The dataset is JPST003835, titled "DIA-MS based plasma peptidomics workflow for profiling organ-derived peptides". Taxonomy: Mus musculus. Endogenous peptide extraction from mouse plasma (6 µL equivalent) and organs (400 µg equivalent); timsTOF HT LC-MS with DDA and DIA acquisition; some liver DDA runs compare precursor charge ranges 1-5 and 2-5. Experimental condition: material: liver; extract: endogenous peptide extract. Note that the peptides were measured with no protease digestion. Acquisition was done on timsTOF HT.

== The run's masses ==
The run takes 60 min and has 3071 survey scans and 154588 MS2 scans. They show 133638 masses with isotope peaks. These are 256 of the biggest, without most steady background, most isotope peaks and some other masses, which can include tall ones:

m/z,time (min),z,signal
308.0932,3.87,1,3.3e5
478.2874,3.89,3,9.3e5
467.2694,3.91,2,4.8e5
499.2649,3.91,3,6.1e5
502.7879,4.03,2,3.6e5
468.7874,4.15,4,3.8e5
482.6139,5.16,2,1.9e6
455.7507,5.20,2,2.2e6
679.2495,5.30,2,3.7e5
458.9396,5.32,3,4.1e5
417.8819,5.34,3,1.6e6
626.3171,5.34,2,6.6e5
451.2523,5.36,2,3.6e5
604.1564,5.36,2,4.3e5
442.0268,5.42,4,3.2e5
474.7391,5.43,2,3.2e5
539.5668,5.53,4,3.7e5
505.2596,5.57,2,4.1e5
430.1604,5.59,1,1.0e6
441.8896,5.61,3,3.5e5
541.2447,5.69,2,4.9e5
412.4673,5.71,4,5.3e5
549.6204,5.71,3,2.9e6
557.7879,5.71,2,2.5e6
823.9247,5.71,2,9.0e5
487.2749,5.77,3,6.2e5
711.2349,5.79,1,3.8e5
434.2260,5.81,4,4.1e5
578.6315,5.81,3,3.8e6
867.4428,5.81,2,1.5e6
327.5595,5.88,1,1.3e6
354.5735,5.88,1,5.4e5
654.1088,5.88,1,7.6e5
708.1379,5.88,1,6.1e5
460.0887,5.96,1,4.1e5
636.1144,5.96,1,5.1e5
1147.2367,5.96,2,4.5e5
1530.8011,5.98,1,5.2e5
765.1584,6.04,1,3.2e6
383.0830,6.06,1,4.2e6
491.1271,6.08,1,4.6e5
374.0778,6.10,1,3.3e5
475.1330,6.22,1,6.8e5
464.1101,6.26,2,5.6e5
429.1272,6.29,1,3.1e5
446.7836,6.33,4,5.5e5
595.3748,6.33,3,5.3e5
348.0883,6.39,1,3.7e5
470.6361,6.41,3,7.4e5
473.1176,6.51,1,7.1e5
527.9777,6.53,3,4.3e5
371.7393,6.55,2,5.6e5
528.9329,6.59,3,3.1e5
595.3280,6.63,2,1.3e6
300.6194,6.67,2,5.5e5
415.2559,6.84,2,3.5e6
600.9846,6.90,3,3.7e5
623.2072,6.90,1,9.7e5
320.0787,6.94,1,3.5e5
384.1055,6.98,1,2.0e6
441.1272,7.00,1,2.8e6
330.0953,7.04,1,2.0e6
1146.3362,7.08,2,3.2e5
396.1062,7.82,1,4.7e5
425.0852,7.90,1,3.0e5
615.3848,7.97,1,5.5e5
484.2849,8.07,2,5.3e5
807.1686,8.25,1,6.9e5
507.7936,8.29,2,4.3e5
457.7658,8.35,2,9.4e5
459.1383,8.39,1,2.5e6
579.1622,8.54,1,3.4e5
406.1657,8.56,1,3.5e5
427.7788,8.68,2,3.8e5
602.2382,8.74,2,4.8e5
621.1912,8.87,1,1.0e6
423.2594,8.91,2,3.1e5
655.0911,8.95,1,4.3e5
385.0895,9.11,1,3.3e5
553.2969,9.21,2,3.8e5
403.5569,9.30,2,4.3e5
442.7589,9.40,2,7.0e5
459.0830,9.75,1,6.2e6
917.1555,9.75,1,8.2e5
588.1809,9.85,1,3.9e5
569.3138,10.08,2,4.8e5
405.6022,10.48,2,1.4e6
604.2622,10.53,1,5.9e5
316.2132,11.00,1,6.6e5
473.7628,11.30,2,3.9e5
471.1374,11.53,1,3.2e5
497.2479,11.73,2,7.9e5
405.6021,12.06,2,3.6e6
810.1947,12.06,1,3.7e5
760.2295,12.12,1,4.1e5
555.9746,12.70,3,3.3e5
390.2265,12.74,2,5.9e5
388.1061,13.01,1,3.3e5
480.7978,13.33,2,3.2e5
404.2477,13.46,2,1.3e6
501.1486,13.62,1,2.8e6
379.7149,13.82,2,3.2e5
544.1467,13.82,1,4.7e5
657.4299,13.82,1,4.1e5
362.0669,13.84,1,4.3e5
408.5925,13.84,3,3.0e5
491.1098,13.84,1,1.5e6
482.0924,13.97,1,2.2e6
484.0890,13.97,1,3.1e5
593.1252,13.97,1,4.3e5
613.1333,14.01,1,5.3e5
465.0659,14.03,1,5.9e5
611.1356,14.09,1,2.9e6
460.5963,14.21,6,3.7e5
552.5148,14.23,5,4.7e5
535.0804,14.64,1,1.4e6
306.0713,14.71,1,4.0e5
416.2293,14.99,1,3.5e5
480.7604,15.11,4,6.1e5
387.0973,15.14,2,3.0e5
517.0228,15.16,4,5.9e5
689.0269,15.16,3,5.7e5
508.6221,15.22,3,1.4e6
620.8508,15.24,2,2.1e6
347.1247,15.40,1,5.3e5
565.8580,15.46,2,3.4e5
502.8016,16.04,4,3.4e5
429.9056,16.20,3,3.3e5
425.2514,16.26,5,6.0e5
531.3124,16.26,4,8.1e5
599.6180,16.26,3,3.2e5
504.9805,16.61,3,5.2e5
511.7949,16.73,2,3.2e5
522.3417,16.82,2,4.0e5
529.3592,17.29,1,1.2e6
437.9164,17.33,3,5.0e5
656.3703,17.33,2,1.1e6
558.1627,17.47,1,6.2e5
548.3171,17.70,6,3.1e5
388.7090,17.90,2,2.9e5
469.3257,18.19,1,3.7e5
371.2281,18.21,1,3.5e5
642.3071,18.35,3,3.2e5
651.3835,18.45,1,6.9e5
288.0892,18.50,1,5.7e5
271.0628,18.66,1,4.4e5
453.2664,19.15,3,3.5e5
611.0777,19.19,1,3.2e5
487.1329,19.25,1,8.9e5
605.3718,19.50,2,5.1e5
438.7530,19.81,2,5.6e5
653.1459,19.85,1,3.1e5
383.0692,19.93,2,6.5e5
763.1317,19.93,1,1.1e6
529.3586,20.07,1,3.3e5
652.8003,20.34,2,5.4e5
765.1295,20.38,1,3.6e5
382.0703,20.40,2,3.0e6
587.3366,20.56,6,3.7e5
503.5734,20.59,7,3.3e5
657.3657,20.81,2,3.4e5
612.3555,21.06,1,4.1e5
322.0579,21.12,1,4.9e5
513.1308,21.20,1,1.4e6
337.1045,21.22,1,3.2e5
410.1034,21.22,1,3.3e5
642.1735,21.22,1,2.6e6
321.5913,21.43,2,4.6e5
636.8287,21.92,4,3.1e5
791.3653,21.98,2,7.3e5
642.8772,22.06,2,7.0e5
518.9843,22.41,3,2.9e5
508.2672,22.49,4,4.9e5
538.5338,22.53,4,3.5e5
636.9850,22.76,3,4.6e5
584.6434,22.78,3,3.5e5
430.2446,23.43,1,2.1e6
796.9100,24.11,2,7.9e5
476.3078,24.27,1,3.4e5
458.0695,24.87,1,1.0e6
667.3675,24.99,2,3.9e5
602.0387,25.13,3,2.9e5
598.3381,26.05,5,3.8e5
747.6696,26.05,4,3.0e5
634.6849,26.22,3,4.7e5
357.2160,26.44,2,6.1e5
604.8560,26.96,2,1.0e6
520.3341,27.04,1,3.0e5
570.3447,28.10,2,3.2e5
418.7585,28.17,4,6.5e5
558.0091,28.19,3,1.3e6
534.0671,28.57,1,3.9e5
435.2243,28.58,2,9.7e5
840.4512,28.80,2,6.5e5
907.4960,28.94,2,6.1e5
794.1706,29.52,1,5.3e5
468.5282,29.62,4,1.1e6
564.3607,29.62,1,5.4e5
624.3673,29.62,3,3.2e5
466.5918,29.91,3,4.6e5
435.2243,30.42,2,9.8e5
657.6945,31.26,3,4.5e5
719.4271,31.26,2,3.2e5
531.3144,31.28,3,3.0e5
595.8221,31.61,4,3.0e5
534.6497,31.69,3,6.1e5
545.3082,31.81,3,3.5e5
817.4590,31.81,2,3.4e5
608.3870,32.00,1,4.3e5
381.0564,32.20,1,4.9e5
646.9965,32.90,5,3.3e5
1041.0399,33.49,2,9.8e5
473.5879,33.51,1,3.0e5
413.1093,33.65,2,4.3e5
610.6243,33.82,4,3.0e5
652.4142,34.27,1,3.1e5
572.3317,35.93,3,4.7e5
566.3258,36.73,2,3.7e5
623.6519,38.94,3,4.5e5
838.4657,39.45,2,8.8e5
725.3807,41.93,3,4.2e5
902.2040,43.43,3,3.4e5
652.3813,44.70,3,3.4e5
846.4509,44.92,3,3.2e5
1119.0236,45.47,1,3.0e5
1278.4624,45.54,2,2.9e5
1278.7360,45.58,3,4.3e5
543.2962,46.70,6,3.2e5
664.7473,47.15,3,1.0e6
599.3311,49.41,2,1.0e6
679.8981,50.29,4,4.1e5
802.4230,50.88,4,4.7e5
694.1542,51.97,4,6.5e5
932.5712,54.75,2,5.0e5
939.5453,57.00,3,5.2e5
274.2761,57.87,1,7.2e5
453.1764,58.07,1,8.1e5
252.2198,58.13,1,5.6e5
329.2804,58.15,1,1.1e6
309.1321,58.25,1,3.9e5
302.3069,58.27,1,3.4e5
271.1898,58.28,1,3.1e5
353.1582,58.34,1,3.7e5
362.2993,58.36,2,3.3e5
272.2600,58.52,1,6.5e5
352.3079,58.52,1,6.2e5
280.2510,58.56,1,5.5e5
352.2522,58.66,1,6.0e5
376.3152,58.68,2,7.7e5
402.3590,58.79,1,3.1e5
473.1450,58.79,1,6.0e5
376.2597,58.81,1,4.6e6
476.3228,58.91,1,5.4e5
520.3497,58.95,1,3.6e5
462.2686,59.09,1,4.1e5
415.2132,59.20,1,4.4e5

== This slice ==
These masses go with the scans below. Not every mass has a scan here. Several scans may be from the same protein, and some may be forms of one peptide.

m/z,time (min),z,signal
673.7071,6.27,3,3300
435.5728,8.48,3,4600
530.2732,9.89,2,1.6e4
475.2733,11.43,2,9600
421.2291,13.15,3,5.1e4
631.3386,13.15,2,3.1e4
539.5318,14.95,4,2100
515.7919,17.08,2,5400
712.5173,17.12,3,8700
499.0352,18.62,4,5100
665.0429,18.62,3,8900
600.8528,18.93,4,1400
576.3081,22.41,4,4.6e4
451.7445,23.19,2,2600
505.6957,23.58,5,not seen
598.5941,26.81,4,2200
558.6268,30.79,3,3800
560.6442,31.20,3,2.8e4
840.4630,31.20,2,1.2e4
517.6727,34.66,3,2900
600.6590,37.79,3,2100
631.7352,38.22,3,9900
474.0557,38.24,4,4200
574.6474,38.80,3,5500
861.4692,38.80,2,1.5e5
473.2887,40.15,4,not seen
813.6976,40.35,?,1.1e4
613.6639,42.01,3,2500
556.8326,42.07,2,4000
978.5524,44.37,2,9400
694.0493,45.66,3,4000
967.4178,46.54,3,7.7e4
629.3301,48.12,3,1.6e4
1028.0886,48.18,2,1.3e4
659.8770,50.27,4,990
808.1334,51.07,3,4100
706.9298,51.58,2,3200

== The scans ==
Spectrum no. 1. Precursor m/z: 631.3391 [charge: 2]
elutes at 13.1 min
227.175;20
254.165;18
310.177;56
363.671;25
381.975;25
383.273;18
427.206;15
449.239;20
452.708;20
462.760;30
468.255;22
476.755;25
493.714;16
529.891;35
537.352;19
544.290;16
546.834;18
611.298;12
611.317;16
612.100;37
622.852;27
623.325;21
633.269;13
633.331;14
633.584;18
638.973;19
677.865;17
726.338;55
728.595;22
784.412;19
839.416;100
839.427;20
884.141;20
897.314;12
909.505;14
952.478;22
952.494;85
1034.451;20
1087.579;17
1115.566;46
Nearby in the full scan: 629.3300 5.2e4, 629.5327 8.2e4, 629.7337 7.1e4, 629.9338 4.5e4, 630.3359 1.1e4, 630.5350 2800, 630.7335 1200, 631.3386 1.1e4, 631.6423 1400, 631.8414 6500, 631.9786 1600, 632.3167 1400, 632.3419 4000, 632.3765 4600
Peptide: RPGHYDILYK 99%
Source protein: Ubiquitin thioesterase OTUB1 (Otub1, Q7TQI3)
Marked peaks:
227.175,int(IL)
254.165,b2
310.177,y2
363.671,b6(2+)
476.755,b8(2+)
544.290,y9-18(2+)
611.298,b5
726.338,b6
839.416,b7
952.494,b8
1087.579,y9-18
1115.566,b9

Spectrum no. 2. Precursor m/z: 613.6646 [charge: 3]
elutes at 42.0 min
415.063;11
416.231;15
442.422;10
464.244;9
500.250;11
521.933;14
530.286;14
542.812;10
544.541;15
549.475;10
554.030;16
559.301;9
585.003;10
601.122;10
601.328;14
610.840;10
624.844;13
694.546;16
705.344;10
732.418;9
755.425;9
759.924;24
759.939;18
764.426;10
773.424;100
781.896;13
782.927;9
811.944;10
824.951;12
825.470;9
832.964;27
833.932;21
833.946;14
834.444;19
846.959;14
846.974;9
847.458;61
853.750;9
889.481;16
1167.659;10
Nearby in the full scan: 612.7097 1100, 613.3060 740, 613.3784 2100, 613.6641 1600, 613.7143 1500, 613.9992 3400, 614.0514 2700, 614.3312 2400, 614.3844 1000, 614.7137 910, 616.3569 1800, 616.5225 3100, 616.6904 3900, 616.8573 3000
Peptide: ATGDLAKKYLWQGLFQ 90%
Source protein: GDH/6PGL endoplasmic bifunctional protein (H6pd, Q8CFX1)
Marked peaks:
464.244,y4
764.426,b14-18(2+)
773.424,b14(2+)
824.951,y14-18(2+)
833.946,y14(2+)
834.444,y14(2+) M+1
846.959,b15(2+)

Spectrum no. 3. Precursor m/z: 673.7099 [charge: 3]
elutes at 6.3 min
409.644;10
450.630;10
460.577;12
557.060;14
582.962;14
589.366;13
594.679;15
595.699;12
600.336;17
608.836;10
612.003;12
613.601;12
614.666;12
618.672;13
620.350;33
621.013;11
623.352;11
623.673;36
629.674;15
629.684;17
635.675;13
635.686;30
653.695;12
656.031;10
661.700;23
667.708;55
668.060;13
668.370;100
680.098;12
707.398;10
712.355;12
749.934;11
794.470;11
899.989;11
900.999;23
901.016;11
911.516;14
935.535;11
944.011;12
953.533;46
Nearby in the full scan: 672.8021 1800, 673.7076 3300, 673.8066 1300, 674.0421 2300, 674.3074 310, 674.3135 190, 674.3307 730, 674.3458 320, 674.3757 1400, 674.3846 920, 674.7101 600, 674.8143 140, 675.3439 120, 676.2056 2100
Peptide: QAAALSKSKKSEKSGTITSP 60%
Source protein: Protein FAM76A (Fam76a, Q922G2), if the peptide is right
Marked peaks:
667.708,parent-18(3+)
899.989,b18-18(2+)
944.011,b19-17(2+)

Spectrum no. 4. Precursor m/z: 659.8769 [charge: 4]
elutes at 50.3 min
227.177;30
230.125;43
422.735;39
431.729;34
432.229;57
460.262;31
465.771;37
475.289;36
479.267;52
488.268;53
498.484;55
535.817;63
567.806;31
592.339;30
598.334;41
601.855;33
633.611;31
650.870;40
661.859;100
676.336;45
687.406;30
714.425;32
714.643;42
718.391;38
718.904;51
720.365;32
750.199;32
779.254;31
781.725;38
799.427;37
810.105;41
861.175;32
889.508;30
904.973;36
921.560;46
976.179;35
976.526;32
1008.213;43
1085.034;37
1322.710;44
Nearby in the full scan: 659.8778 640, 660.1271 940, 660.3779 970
Peptide: (-17.03)-QELKGHVSIILLGATGDLAKKYLW 90%
Source protein: GDH/6PGL endoplasmic bifunctional protein (H6pd, Q8CFX1)
Marked peaks:
431.729,b8(2+)
479.267,y13(3+)
488.268,b9(2+)
592.339,b11-18(2+)
661.859,y12(2+)
676.336,b6
718.391,y13(2+)
921.560,y7
1322.710,y12

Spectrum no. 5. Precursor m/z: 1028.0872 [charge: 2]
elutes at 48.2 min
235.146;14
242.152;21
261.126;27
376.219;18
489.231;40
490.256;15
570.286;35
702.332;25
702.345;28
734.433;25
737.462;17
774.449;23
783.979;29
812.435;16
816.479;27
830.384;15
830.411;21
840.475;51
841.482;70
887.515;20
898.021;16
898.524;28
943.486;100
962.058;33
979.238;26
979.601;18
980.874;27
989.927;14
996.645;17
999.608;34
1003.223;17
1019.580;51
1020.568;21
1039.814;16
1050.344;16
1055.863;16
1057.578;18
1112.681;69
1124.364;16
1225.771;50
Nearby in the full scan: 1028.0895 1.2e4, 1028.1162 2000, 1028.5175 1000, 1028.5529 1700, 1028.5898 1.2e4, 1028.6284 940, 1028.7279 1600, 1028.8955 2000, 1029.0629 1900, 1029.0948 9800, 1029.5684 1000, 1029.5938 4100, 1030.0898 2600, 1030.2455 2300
Peptide: VYIPSRVALILQNVDLQN 99%
Source protein: 1,4-alpha-glucan-branching enzyme (Gbe1, Q9D6Y9)
Marked peaks:
235.146,a2
242.152,int(LQ)
376.219,b3
489.231,y4
570.286,y5-18
702.345,y6
734.433,b13(2+)
783.979,b14(2+)
830.411,y7
840.475,y15(2+)
841.482,b15(2+)
898.021,b16(2+)
898.524,b16(2+) M+1
943.486,y8
962.058,b17(2+)
999.608,b9
1019.580,parent-17(2+)
1112.681,b10
1225.771,b11

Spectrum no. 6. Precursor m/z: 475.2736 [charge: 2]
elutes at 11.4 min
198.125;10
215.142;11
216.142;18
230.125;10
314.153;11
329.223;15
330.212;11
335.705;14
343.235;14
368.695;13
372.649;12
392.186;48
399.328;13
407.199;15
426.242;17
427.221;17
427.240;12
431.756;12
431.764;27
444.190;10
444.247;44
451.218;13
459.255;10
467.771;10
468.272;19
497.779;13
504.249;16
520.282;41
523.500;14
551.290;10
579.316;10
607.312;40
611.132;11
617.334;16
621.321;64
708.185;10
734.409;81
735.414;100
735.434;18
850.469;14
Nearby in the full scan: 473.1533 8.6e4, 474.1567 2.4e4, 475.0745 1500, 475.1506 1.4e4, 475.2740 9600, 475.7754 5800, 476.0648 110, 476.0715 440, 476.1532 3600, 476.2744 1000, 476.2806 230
Peptide: SKLDYKPV 99%
Source protein: 26S proteasome regulatory subunit 10B (Psmc6, P62334)
Marked peaks:
198.125,b2-18
215.142,y2
329.223,b3
343.235,y3
392.186,int(LDY)
426.242,b4-18
427.221,b4-17
431.756,y7(2+)
444.247,b4
504.249,int(DYKP)
520.282,int(KLDY)
579.316,a5
607.312,b5
621.321,y5
734.409,y6
735.414,b6

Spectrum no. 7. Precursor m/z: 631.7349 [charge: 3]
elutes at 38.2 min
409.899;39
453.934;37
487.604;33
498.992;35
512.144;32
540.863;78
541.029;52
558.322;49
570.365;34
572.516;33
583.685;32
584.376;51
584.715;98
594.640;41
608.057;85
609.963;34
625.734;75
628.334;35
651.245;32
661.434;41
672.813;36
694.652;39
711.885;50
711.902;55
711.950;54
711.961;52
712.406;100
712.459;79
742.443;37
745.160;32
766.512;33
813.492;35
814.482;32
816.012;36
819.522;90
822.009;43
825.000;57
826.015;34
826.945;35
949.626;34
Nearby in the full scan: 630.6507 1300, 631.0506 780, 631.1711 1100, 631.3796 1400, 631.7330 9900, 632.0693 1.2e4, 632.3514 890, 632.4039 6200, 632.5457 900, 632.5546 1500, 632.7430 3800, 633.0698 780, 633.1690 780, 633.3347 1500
Peptide: AAISKTAVAPIERVKLLL 90%
Source protein: ADP/ATP translocase 2 (Slc25a5, P51881)
Marked peaks:
540.863,y9(2+)
584.376,y16(3+)
584.715,y16(3+) M+1
608.057,y17(3+)
625.734,parent-18(3+)
661.434,y12(2+)
711.961,y13(2+)
712.459,y13(2+) M+1
742.443,b8
813.492,b9
816.012,b16-18(2+)
819.522,y15(2+)
825.000,b16(2+)

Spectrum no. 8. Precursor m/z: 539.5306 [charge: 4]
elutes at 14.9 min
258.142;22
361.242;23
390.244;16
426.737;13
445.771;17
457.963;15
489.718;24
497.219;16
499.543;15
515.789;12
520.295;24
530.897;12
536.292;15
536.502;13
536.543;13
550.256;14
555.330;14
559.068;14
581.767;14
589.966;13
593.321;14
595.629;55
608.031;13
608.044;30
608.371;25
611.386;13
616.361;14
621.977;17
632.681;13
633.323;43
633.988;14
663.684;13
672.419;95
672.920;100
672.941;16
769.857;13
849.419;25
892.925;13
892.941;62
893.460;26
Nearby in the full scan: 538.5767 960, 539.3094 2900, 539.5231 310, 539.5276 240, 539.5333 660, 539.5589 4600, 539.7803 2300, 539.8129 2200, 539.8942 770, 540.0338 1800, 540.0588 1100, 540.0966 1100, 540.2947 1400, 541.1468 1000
Peptide: SVALSGTNHEHDQPAHLTLK 90%
Source protein: Electron transfer flavoprotein-ubiquinone oxidoreductase, mitochondrial (Etfdh, Q921G7)
Marked peaks:
258.142,b3
361.242,y3
390.244,y7(2+)
595.629,y16(3+)
611.386,y5
633.323,y17(3+)
849.419,y15(2+)
892.941,y16(2+)

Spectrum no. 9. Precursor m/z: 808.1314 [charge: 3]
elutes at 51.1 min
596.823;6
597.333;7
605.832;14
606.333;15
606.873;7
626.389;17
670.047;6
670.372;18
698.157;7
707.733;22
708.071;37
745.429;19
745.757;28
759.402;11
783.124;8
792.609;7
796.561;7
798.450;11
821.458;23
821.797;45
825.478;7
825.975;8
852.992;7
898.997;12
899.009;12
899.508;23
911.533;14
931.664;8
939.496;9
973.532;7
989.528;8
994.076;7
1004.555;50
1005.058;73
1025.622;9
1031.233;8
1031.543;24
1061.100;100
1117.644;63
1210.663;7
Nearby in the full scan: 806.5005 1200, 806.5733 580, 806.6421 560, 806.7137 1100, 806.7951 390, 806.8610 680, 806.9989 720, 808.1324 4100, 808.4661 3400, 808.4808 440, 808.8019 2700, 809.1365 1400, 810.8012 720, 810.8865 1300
Peptide: ARALNEGGLQSIPKLTFPGGLLIG 90%
Source protein: Electron transfer flavoprotein-ubiquinone oxidoreductase, mitochondrial (Etfdh, Q921G7)
Marked peaks:
596.823,b12-18(2+)
605.832,b12(2+)
606.333,b12(2+) M+1
606.873,y12(2+)
626.389,y7
825.478,b16(2+)
825.975,b16(2+) M+1
899.009,b17(2+)
899.508,b17(2+) M+1
1004.555,b20(2+)
1005.058,b20(2+) M+1
1061.100,b21(2+)
1117.644,b22(2+)
1210.663,b12

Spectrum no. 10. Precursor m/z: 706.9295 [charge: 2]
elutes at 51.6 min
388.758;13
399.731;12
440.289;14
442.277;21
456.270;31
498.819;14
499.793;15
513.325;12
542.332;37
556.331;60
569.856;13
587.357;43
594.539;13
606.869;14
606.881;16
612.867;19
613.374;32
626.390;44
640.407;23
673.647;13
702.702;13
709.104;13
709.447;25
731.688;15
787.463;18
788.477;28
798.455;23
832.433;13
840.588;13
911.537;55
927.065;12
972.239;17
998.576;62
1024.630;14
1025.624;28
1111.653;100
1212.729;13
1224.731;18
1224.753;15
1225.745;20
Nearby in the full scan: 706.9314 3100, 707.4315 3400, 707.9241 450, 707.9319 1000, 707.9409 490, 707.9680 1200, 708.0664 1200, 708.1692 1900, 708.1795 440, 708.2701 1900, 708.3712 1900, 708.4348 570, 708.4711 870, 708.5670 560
Against scan 9, the neutral mass is about 1009.53 Da lighter. Shared peaks include scan 9's y7 and y12(2+). Shifted by that mass, divided by the ion's charge: scan 9's b20(2+) to 499.793 (b10(2+) here), b21(2+) to 556.331 (b11(2+) here), b22(2+) to 612.867 (b12(2+) here).
Peptide: SIPKLTFPGGLLIG 90%
Source protein: Electron transfer flavoprotein-ubiquinone oxidoreductase, mitochondrial (Etfdh, Q921G7)
Marked peaks:
440.289,int(PKLT)
499.793,b10(2+)
556.331,b11(2+)
587.357,int(PKLTF)
606.869,y12(2+)
612.867,b12(2+)
626.390,y7
640.407,b6
787.463,b7
998.576,b10
1111.653,b11
1212.729,y12
1224.731,b12
1225.745,b12 M+1

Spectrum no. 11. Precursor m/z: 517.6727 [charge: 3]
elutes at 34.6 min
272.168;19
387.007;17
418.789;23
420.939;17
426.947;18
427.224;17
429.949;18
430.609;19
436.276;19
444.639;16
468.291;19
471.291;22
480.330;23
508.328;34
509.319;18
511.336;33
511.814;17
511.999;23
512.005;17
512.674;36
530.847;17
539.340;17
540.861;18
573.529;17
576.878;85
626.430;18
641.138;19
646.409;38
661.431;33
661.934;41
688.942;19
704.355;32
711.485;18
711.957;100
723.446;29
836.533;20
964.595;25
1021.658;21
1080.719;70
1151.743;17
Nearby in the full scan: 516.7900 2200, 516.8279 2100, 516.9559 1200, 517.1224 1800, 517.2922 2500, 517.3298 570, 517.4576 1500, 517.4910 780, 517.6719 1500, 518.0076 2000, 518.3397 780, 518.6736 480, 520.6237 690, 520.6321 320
Against scan 7, the neutral mass is about 342.19 Da lighter. The peaks in common include that scan's y9(2+), y12(2+) and y13(2+).
Peptide: KTAVAPIERVKLLL 90%
Source protein: ADP/ATP translocase 2 (Slc25a5, P51881) (or a close relative)
Marked peaks:
471.291,b5
511.999,parent-17(3+)
540.861,y9(2+)
661.431,y12(2+)
661.934,y12(2+) M+1
711.957,y13(2+)
723.446,int(PIERVK)
1080.719,y9
1151.743,y10

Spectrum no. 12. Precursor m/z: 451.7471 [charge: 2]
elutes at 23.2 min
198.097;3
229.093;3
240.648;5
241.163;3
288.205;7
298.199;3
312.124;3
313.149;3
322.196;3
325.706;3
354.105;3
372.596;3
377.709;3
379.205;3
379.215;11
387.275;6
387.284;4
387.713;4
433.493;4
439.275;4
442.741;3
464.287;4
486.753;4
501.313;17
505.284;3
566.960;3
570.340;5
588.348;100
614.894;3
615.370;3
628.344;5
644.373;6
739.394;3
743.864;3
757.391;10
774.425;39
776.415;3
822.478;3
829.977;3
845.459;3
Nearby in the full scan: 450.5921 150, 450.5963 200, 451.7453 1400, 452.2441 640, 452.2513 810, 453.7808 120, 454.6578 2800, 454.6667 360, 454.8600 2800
Peptide: GAWSNVLR 99%
Source protein: ADP/ATP translocase 2 (Slc25a5, P51881) (or a close relative)
Marked peaks:
288.205,y2
379.205,y6-17(2+)
387.275,y3
387.713,y6(2+)
442.741,parent-18(2+)
501.313,y4
570.340,y5-18
588.348,y5
757.391,y6-17
774.425,y6
845.459,y7

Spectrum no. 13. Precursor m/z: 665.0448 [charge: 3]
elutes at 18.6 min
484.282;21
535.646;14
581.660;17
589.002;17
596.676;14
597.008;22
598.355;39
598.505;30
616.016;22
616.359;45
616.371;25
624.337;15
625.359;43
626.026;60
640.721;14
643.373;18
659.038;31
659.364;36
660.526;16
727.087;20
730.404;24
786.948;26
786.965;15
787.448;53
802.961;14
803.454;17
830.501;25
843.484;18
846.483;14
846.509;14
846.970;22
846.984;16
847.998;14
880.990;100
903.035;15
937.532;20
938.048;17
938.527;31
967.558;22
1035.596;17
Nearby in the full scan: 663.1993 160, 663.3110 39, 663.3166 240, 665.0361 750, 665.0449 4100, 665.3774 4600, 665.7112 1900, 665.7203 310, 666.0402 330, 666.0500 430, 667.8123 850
Peptide: STISSHLATKHLKEGGLLT 90%
Source protein: Dihydropteridine reductase (Qdpr, Q8BVI4)
Marked peaks:
484.282,y9(2+)
625.359,y12-18(2+)
659.038,parent-18(3+)
659.364,parent-17(3+)
802.961,y15(2+)
830.501,y8
846.483,y16(2+)
846.984,y16(2+) M+1
880.990,b17(2+)
937.532,b18(2+)
967.558,y9

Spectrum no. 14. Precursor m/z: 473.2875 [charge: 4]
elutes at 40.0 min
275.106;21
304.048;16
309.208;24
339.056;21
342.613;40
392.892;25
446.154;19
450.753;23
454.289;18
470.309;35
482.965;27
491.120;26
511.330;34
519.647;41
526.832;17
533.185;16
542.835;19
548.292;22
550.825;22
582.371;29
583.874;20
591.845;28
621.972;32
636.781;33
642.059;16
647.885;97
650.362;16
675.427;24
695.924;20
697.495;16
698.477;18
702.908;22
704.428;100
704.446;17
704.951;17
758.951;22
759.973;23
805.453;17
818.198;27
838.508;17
Peptide: TVRIVKHAFEIIHLLT 90%
Source protein: Small ribosomal subunit protein uS7 (Rps5, P97461)
Marked peaks:
470.309,b4
526.832,b9(2+)
647.885,b11(2+)
695.924,b12-17(2+)
704.428,b12(2+)
758.951,y13-17(2+)
838.508,y7

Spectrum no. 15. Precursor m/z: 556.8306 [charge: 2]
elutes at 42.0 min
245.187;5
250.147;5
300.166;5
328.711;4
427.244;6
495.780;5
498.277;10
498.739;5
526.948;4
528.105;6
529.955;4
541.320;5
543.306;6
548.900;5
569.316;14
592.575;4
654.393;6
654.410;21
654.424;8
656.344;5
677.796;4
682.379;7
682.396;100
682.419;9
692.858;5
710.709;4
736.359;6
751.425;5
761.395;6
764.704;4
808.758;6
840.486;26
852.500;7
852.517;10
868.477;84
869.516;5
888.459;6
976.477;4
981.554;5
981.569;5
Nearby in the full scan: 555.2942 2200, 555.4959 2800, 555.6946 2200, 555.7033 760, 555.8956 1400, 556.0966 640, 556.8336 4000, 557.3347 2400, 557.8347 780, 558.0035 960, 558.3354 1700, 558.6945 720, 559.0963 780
Peptide: RVNQAIWLL 95%
Source protein: Small ribosomal subunit protein uS7 (Rps5, P97461)
Marked peaks:
245.187,y2
498.277,b4
541.320,a5
569.316,b5
682.396,b6
840.486,a7
868.477,b7
981.569,b8

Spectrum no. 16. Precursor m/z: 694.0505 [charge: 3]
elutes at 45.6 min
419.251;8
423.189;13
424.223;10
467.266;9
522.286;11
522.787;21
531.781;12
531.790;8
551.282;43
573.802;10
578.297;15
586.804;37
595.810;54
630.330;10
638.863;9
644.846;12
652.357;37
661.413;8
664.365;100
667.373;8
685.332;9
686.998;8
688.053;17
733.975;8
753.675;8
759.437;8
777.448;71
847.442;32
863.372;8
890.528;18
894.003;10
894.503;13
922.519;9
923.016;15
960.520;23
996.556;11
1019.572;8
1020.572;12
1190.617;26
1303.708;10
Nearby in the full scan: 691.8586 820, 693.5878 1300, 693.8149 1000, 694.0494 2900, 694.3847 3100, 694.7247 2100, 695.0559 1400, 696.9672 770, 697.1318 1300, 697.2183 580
Peptide: TILHPNGNITELLLKEGFA 99%
Source protein: Staphylococcal nuclease domain-containing protein 1 (Snd1, Q78PY7)
Marked peaks:
423.189,y4
424.223,b8(2+)
522.286,b10-18(2+)
551.282,y5
586.804,b11-18(2+)
595.810,b11(2+)
652.357,b12(2+)
664.365,y6
688.053,parent-18(3+)
759.437,y7-18
777.448,y7
847.442,b8
890.528,y8
894.003,b16(2+)
894.503,b16(2+) M+1
922.519,b17(2+)
923.016,b17(2+) M+1
960.520,b9
1019.572,y9
1190.617,b11
1303.708,b12

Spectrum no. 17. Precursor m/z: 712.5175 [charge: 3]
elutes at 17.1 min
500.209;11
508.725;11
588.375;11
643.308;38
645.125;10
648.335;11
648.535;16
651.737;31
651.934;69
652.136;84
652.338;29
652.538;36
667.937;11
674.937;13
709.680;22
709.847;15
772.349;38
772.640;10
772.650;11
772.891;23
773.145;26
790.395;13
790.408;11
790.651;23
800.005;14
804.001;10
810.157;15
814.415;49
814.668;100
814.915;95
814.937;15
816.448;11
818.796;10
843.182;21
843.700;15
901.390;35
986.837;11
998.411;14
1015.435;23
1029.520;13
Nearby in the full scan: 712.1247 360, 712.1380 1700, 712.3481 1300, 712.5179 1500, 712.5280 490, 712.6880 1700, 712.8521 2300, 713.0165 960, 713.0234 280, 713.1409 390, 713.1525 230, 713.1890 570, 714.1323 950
Peptide: unidentified

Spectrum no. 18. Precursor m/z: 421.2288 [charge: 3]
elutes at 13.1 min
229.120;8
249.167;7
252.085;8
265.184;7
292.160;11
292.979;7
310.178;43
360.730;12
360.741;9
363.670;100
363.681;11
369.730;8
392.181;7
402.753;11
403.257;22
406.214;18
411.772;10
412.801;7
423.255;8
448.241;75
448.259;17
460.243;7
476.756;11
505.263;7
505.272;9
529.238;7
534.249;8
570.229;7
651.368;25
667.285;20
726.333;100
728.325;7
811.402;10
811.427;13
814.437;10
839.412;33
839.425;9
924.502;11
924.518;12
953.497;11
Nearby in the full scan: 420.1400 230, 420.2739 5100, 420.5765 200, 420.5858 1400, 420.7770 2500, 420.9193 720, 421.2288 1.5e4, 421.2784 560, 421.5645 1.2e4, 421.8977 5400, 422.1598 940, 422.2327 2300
Same neutral mass as scan 1, at another charge and at about the same time. The peaks in common include that scan's b6, b6(2+), b7, b8(2+) and y2.
Peptide: RPGHYDILYK 99%
Source protein: Ubiquitin thioesterase OTUB1 (Otub1, Q7TQI3)
Marked peaks:
229.120,int(DI)
310.178,y2
363.670,b6(2+)
392.181,int(YDI)
423.255,y3
448.241,b4
476.756,b8(2+)
505.263,int(YDIL)
529.238,int(HYDI)
570.229,int(PGHYD)
651.368,y5
726.333,b6
811.427,a7
814.437,y6
839.412,b7

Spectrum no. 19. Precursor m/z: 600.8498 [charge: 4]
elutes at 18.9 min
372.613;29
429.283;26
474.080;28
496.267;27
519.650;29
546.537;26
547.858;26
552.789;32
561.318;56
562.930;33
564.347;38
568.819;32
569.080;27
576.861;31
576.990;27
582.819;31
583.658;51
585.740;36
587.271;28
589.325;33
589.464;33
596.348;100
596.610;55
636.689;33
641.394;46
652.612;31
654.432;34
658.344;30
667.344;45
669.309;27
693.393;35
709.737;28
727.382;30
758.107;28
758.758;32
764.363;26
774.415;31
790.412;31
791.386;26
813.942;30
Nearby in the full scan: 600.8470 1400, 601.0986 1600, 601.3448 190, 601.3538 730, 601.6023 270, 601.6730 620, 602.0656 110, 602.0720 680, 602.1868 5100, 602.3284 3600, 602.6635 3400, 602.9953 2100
Peptide: EYRLPGKYIQGLEKAPKPGKK 90%
Source protein: Eukaryotic translation initiation factor 2D (Eif2d, Q61211)
Marked peaks:
429.283,y4
519.650,y14(3+)
576.861,y11(2+)
596.348,parent-18(4+)
654.432,y6
774.415,b13(2+)

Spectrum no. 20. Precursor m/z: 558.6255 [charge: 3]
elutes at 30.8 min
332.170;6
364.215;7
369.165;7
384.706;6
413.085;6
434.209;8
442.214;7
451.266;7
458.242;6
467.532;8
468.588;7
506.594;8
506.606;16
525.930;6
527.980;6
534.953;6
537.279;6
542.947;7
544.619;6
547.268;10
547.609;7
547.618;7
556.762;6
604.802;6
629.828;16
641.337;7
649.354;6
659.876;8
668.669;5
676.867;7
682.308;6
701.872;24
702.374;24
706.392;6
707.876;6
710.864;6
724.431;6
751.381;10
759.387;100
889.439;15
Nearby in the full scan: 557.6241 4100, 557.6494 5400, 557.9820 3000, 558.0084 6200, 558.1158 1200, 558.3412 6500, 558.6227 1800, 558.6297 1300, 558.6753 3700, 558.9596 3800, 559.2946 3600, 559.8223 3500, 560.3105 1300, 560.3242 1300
Peptide: GVDKRTQFWRYFA 90%
Source protein: ADP/ATP translocase 2 (Slc25a5, P51881)
Marked peaks:
384.706,b7-17(2+)
458.242,b8-17(2+)
506.594,y11(3+)
701.872,y10(2+)
702.374,y10(2+) M+1
710.864,b11-17(2+)
759.387,y11(2+)
889.439,y6

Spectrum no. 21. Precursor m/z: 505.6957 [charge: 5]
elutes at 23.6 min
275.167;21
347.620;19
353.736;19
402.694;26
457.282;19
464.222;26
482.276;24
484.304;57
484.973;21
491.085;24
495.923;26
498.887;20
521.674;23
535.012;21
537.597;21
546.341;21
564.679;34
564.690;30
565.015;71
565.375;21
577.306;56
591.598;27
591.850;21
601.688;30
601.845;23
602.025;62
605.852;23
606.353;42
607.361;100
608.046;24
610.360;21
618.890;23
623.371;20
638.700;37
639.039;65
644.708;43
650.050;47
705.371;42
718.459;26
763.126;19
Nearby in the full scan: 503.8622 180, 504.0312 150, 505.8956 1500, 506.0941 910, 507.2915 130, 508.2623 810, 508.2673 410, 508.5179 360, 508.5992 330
Peptide: SGRYLQQELPVRIAHRIKGFR 90%
Source protein: Branched-chain alpha-ketoacid dehydrogenase kinase (Bckdk, O55028)
Marked peaks:
457.282,y7(2+)
464.222,b4
564.679,y14(3+)
577.306,b5
607.361,y15(3+)
650.050,y16(3+)
705.371,b6

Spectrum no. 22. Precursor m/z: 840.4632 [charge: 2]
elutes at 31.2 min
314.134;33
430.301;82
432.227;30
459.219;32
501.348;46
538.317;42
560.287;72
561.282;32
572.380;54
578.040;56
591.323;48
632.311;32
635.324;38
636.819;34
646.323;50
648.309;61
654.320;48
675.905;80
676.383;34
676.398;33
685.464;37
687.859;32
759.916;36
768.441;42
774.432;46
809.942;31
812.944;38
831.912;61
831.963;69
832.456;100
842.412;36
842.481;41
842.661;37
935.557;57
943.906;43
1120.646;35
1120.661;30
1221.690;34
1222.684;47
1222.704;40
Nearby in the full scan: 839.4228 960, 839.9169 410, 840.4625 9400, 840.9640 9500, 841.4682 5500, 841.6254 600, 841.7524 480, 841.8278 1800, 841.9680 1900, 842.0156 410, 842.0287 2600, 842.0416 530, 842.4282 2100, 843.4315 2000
Peptide: GSWKTGQSYLAAGLLK 99%
Source protein: Peroxisomal trans-2-enoyl-CoA reductase (Pecr, Q99MZ7)
Marked peaks:
430.301,y4
501.348,y5
560.287,b5
572.380,y6
654.320,b13(2+)
685.464,y7
759.916,y14-17(2+)
768.441,y14(2+)
831.963,parent-17(2+)
935.557,y9
1120.646,y11
1221.690,y12
1222.684,y12 M+1
1222.704,y12 M+1

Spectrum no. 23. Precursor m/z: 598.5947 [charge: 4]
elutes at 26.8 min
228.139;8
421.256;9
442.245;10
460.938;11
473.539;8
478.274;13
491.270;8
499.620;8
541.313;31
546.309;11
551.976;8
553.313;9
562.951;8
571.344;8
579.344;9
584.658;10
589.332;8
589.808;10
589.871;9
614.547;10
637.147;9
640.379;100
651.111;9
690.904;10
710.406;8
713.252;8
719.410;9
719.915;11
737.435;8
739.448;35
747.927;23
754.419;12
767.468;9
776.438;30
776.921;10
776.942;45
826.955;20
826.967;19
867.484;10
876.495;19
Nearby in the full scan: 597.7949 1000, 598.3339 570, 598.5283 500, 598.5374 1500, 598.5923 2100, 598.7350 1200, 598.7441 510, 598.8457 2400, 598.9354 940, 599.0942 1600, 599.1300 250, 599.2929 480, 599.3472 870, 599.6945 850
Peptide: KNQVAVVTGGGTGIGKAVSRELLH 90%
Source protein: Peroxisomal trans-2-enoyl-CoA reductase (Pecr, Q99MZ7)
Marked peaks:
460.938,y13(3+)
541.313,b5
546.309,y10-18(2+)
584.658,y18(3+)
640.379,b6
690.904,y13(2+)
710.406,y14-18(2+)
719.410,y14(2+)
719.915,y14(2+) M+1
739.448,b7
747.927,y15(2+)
754.419,y6
776.438,y16(2+)
776.942,y16(2+) M+1
826.955,y17(2+)
867.484,y18-18(2+)
876.495,y18(2+)

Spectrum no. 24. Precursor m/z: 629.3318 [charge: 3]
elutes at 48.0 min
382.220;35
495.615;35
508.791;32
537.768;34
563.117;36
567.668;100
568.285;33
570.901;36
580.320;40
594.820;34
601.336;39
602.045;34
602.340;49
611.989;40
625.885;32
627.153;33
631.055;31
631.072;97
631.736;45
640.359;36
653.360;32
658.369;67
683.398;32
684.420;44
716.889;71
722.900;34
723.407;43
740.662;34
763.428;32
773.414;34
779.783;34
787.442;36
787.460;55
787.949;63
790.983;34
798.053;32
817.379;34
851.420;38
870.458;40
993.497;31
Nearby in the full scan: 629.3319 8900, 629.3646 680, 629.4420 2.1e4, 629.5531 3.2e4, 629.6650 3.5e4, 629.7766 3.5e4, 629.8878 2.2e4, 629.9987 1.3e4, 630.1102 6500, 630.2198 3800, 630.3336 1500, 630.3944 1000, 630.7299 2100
Peptide: unknown

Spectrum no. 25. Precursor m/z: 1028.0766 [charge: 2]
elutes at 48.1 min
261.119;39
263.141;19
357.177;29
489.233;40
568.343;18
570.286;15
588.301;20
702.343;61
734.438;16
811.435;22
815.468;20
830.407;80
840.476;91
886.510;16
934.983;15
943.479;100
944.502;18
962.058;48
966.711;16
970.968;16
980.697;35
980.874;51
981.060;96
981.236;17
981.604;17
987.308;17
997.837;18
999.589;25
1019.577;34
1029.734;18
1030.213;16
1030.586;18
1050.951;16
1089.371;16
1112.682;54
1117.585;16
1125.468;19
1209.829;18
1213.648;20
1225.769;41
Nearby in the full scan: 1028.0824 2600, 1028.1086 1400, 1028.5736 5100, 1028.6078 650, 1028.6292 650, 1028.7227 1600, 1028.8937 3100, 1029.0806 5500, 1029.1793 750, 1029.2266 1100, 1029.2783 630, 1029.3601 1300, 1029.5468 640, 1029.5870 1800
The same precursor as scan 5 and at about the same time. Shared peaks include scan 5's b11, b13(2+), b17(2+), y4, y6, y7, y8 and y15(2+).
Peptide: VYIPSRVALILQNVDLQN 90%
Source protein: 1,4-alpha-glucan-branching enzyme (Gbe1, Q9D6Y9)
Marked peaks:
261.119,y2
263.141,b2
357.177,y3-17
489.233,y4
570.286,y5-18
588.301,y5
702.343,y6
734.438,b13(2+)
815.468,b7
830.407,y7
840.476,y15(2+)
886.510,b8
943.479,y8
962.058,b17(2+)
981.604,b9-18
999.589,b9
1019.577,parent-17(2+)
1112.682,b10
1225.769,b11

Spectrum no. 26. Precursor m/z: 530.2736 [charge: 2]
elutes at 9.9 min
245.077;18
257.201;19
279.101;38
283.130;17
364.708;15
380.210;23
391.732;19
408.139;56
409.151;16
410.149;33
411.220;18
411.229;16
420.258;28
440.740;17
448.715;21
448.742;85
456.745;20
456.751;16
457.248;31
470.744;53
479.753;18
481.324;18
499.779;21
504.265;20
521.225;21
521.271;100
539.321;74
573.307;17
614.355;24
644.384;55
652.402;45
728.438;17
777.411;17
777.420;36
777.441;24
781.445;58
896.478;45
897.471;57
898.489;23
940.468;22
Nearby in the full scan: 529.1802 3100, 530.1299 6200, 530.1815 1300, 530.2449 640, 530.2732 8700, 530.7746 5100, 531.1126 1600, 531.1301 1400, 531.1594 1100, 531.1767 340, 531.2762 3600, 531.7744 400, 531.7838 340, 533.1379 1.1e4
Peptide: YDEIKKYT 99%
Source protein: ADP/ATP translocase 2 (Slc25a5, P51881)
Marked peaks:
245.077,int(DE)
279.101,b2
283.130,y2
380.210,b6-18(2+)
408.139,b3
411.220,y3
420.258,int(KKY)
448.742,y7(2+)
470.744,b7(2+)
521.225,b4
521.271,parent-18(2+)
539.321,y4
652.402,y5
777.411,b6
781.445,y6
896.478,y7
940.468,b7

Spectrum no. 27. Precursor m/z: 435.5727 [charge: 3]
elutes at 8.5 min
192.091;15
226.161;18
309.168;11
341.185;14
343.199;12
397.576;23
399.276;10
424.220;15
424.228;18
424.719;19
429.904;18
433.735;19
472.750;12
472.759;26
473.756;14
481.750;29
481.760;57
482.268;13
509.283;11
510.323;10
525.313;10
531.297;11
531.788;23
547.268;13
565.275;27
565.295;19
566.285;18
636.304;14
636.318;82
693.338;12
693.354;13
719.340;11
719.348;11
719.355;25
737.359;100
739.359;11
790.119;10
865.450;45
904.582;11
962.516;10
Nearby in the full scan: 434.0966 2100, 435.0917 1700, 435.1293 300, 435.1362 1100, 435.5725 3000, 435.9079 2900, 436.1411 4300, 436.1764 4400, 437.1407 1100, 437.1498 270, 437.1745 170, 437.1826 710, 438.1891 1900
Peptide: DKVPKTAENFR 99%
Source protein: Peptidyl-prolyl cis-trans isomerase A (Ppia, P17742)
Marked peaks:
343.199,b3
424.228,y7-18(2+)
424.719,y7-17(2+)
472.750,y8-18(2+)
481.760,y8(2+)
531.297,y9(2+)
547.268,y4-18
565.275,y4
636.304,y5
719.348,y6-18
737.359,y6
865.450,y7
962.516,y8

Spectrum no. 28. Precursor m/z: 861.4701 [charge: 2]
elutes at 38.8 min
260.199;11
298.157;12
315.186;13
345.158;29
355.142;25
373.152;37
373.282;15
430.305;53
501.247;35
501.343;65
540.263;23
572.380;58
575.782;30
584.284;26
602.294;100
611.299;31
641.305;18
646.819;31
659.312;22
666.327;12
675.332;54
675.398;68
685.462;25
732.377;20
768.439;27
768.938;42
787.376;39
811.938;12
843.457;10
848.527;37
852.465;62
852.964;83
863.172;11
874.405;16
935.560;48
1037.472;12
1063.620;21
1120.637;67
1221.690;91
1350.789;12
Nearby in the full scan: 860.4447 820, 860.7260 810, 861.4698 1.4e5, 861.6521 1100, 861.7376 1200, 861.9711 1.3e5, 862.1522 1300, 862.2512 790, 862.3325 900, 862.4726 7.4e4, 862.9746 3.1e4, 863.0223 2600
Against scan 22, the neutral mass is about 42.01 Da heavier. Shared peaks include scan 22's y4, y5, y6, y7, y9, y11, y12 and y14(2+). Moved by the same mass, divided by the ion's charge: that scan's b5 to 602.294, b13(2+) to 675.332.
Peptide: (+42.01)-GSWKTGQSYLAAGLLK 99%
Source protein: Peroxisomal trans-2-enoyl-CoA reductase (Pecr, Q99MZ7)
Marked peaks:
260.199,y2
345.158,a3
355.142,b3-18
373.152,b3
373.282,y3
430.305,y4
501.247,b4
501.343,y5
572.380,y6
575.782,b10(2+)
584.284,b5-18
602.294,b5
611.299,b11(2+)
641.305,b6-18
646.819,b12(2+)
659.312,b6
666.327,b13-18(2+)
675.332,b13(2+)
675.398,y13(2+)
685.462,y7
768.439,y14(2+)
768.938,y14(2+) M+1
787.376,b7
848.527,y8
852.465,parent-18(2+)
852.964,parent-18(2+) M+1
874.405,b8
935.560,y9
1037.472,b9
1063.620,y10
1120.637,y11
1221.690,y12

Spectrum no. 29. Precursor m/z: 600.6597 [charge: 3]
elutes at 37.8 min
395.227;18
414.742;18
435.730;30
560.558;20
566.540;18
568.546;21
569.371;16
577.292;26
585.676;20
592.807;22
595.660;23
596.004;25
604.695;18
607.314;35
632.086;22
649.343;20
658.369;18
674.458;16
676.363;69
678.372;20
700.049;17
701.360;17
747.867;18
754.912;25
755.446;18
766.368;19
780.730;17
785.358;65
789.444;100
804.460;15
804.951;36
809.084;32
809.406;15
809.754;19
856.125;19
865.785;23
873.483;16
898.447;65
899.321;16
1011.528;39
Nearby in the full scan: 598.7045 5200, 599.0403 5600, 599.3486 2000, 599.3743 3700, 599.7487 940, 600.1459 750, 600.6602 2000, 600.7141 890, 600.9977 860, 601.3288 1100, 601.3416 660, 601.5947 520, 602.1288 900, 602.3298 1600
Peptide: TFHNAVDLIIVREVSS 90%
Source protein: Erbin (Erbin, Q80TH2)
Marked peaks:
395.227,y7(2+)
577.292,y5
676.363,y6
754.912,b13(2+)
785.358,b7
789.444,y7
804.460,b14(2+)
898.447,b8
1011.528,b9

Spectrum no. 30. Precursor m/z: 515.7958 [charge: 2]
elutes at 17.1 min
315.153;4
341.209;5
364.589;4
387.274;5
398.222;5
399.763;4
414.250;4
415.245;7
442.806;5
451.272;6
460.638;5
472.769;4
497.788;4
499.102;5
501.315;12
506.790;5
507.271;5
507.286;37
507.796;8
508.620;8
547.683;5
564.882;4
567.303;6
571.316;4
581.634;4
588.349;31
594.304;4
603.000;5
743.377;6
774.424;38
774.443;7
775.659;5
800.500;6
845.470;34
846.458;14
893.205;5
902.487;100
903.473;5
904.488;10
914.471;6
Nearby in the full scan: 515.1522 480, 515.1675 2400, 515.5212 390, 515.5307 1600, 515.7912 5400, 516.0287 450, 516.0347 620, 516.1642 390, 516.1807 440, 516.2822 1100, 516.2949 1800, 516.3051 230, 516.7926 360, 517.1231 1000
Relative to scan 12, the neutral mass is about 128.10 Da heavier. Recurring here: scan 12's y3, y4, y5, y6 and y7.
Peptide: KGAWSNVLR 99%
Source protein: ADP/ATP translocase 2 (Slc25a5, P51881) (or a close relative)
Marked peaks:
387.274,y3
501.315,y4
506.790,parent-18(2+)
507.286,parent-17(2+)
571.316,y5-17
588.349,y5
743.377,b7
774.424,y6
845.470,y7
902.487,y8

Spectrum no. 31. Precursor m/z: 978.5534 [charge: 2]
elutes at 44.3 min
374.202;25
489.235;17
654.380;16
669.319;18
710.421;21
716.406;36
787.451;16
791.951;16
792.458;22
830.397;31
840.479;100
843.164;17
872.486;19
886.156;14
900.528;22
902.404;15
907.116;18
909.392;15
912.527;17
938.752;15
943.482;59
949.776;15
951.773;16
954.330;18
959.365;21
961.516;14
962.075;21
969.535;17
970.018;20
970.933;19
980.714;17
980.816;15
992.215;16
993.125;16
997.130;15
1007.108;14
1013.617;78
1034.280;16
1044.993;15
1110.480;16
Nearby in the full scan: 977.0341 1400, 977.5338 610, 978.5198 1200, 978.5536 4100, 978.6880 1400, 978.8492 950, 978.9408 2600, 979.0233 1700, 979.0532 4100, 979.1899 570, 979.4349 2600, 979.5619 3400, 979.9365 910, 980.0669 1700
Compared with scan 25, the neutral mass is about 99.05 Da lighter. Shared peaks include scan 25's y4, y7, y8 and y15(2+). Moved by the same mass, divided by the ion's charge: scan 25's b7 to 716.406 (b6 here), b8 to 787.451 (b7 here), b9 to 900.528 (b8 here), b10 to 1013.617 (b9 here), b17(2+) to 912.527 (b16(2+) here).
Peptide: YIPSRVALILQNVDLQN 99%
Source protein: 1,4-alpha-glucan-branching enzyme (Gbe1, Q9D6Y9)
Marked peaks:
374.202,b3
489.235,y4
716.406,b6
787.451,b7
791.951,b14(2+)
792.458,b14(2+) M+1
830.397,y7
840.479,y15(2+)
900.528,b8
912.527,b16(2+)
943.482,y8
969.535,parent-18(2+)
970.018,parent-17(2+)
1013.617,b9

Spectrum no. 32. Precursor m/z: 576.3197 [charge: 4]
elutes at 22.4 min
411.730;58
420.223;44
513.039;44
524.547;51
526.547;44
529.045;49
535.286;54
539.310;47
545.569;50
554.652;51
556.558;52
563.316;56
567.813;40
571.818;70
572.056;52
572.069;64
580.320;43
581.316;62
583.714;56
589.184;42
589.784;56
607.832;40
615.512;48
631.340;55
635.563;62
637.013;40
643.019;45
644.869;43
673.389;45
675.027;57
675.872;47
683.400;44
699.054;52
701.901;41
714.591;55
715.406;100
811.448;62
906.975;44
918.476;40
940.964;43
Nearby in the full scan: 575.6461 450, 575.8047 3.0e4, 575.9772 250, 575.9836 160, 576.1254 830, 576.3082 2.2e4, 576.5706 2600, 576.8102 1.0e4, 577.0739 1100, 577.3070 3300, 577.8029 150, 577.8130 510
Peptide: ASVKGHTTGLSLNNERLYKLT 90%
Source protein: Microsomal triglyceride transfer protein large subunit (Mttp, O08601)
Marked peaks:
420.223,b9(2+)
567.813,b12-18(2+)
571.818,parent-18(4+)
572.056,parent-17(4+)
572.069,parent-18(4+) M+1
580.320,b6
675.872,y11(2+)
811.448,y14(2+)

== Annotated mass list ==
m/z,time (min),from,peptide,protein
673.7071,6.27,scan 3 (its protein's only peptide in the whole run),QAAALSKSKKSEKSGTITSP (uncertain),"Fam76a, if the peptide is right (rests on one peptide)"
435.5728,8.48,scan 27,DKVPKTAENFR,Ppia
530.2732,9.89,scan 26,YDEIKKYT,Slc25a5
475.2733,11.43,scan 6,SKLDYKPV,Psmc6
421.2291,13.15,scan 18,RPGHYDILYK,Otub1
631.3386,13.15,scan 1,RPGHYDILYK,Otub1
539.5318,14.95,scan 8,SVALSGTNHEHDQPAHLTLK,Etfdh
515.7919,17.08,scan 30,KGAWSNVLR,Slc25a5 (or a close relative)
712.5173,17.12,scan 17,unknown,-
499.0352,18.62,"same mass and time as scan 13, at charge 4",STISSHLATKHLKEGGLLT,Qdpr
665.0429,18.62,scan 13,STISSHLATKHLKEGGLLT,Qdpr
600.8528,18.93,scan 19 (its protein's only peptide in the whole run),EYRLPGKYIQGLEKAPKPGKK,Eif2d (rests on one peptide)
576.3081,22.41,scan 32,ASVKGHTTGLSLNNERLYKLT,Mttp
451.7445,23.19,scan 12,GAWSNVLR,Slc25a5 (or a close relative)
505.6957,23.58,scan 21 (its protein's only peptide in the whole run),SGRYLQQELPVRIAHRIKGFR,Bckdk (rests on one peptide)
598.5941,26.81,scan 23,KNQVAVVTGGGTGIGKAVSRELLH,Pecr
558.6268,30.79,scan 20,GVDKRTQFWRYFA,Slc25a5
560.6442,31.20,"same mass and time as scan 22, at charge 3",GSWKTGQSYLAAGLLK,Pecr
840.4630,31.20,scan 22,GSWKTGQSYLAAGLLK,Pecr
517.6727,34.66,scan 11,KTAVAPIERVKLLL,Slc25a5 (or a close relative)
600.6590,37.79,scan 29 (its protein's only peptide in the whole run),TFHNAVDLIIVREVSS,Erbin (rests on one peptide)
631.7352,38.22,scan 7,AAISKTAVAPIERVKLLL,Slc25a5
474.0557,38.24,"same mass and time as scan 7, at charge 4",AAISKTAVAPIERVKLLL,Slc25a5
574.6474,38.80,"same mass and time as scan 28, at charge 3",(+42.01)-GSWKTGQSYLAAGLLK,Pecr
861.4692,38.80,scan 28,(+42.01)-GSWKTGQSYLAAGLLK,Pecr
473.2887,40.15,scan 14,TVRIVKHAFEIIHLLT,Rps5
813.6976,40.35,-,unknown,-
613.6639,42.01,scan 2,ATGDLAKKYLWQGLFQ,H6pd
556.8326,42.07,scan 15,RVNQAIWLL,Rps5
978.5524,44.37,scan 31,YIPSRVALILQNVDLQN,Gbe1
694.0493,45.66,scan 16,TILHPNGNITELLLKEGFA,Snd1
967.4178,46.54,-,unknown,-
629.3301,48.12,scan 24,unknown,-
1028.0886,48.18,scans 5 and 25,VYIPSRVALILQNVDLQN,Gbe1
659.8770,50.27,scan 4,(-17.03)-QELKGHVSIILLGATGDLAKKYLW,H6pd
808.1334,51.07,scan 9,ARALNEGGLQSIPKLTFPGGLLIG,Etfdh
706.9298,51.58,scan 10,SIPKLTFPGGLLIG,Etfdh

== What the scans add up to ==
- Scans 2 and 4: 2 peptides of GDH/6PGL endoplasmic bifunctional protein (H6pd, Q8CFX1). These scans cover residues 17-45 of its 789 residues.
- Scans 5, 25 and 31: 2 peptides of 1,4-alpha-glucan-branching enzyme (Gbe1, Q9D6Y9). These scans cover residues 685-702 of its 702 residues.
- Scans 7, 11, 12, 20, 26 and 30: 6 peptides of ADP/ATP translocase 2 (Slc25a5, P51881). These scans cover residues 19-36, 102-114, 272-280 and 291-298 of its 298 residues. 3 of the peptides could also come from a close relative.
- Scans 8, 9 and 10: 3 peptides of Electron transfer flavoprotein-ubiquinone oxidoreductase, mitochondrial (Etfdh, Q921G7). These scans cover residues 362-385 and 520-539 of its 616 residues.
- Scans 14 and 15: 2 peptides of Small ribosomal subunit protein uS7 (Rps5, P97461). These scans cover residues 89-104 and 146-154 of its 204 residues.
- Scans 22, 23 and 28: 2 peptides of Peroxisomal trans-2-enoyl-CoA reductase (Pecr, Q99MZ7). These scans cover residues 2-40 of its 303 residues.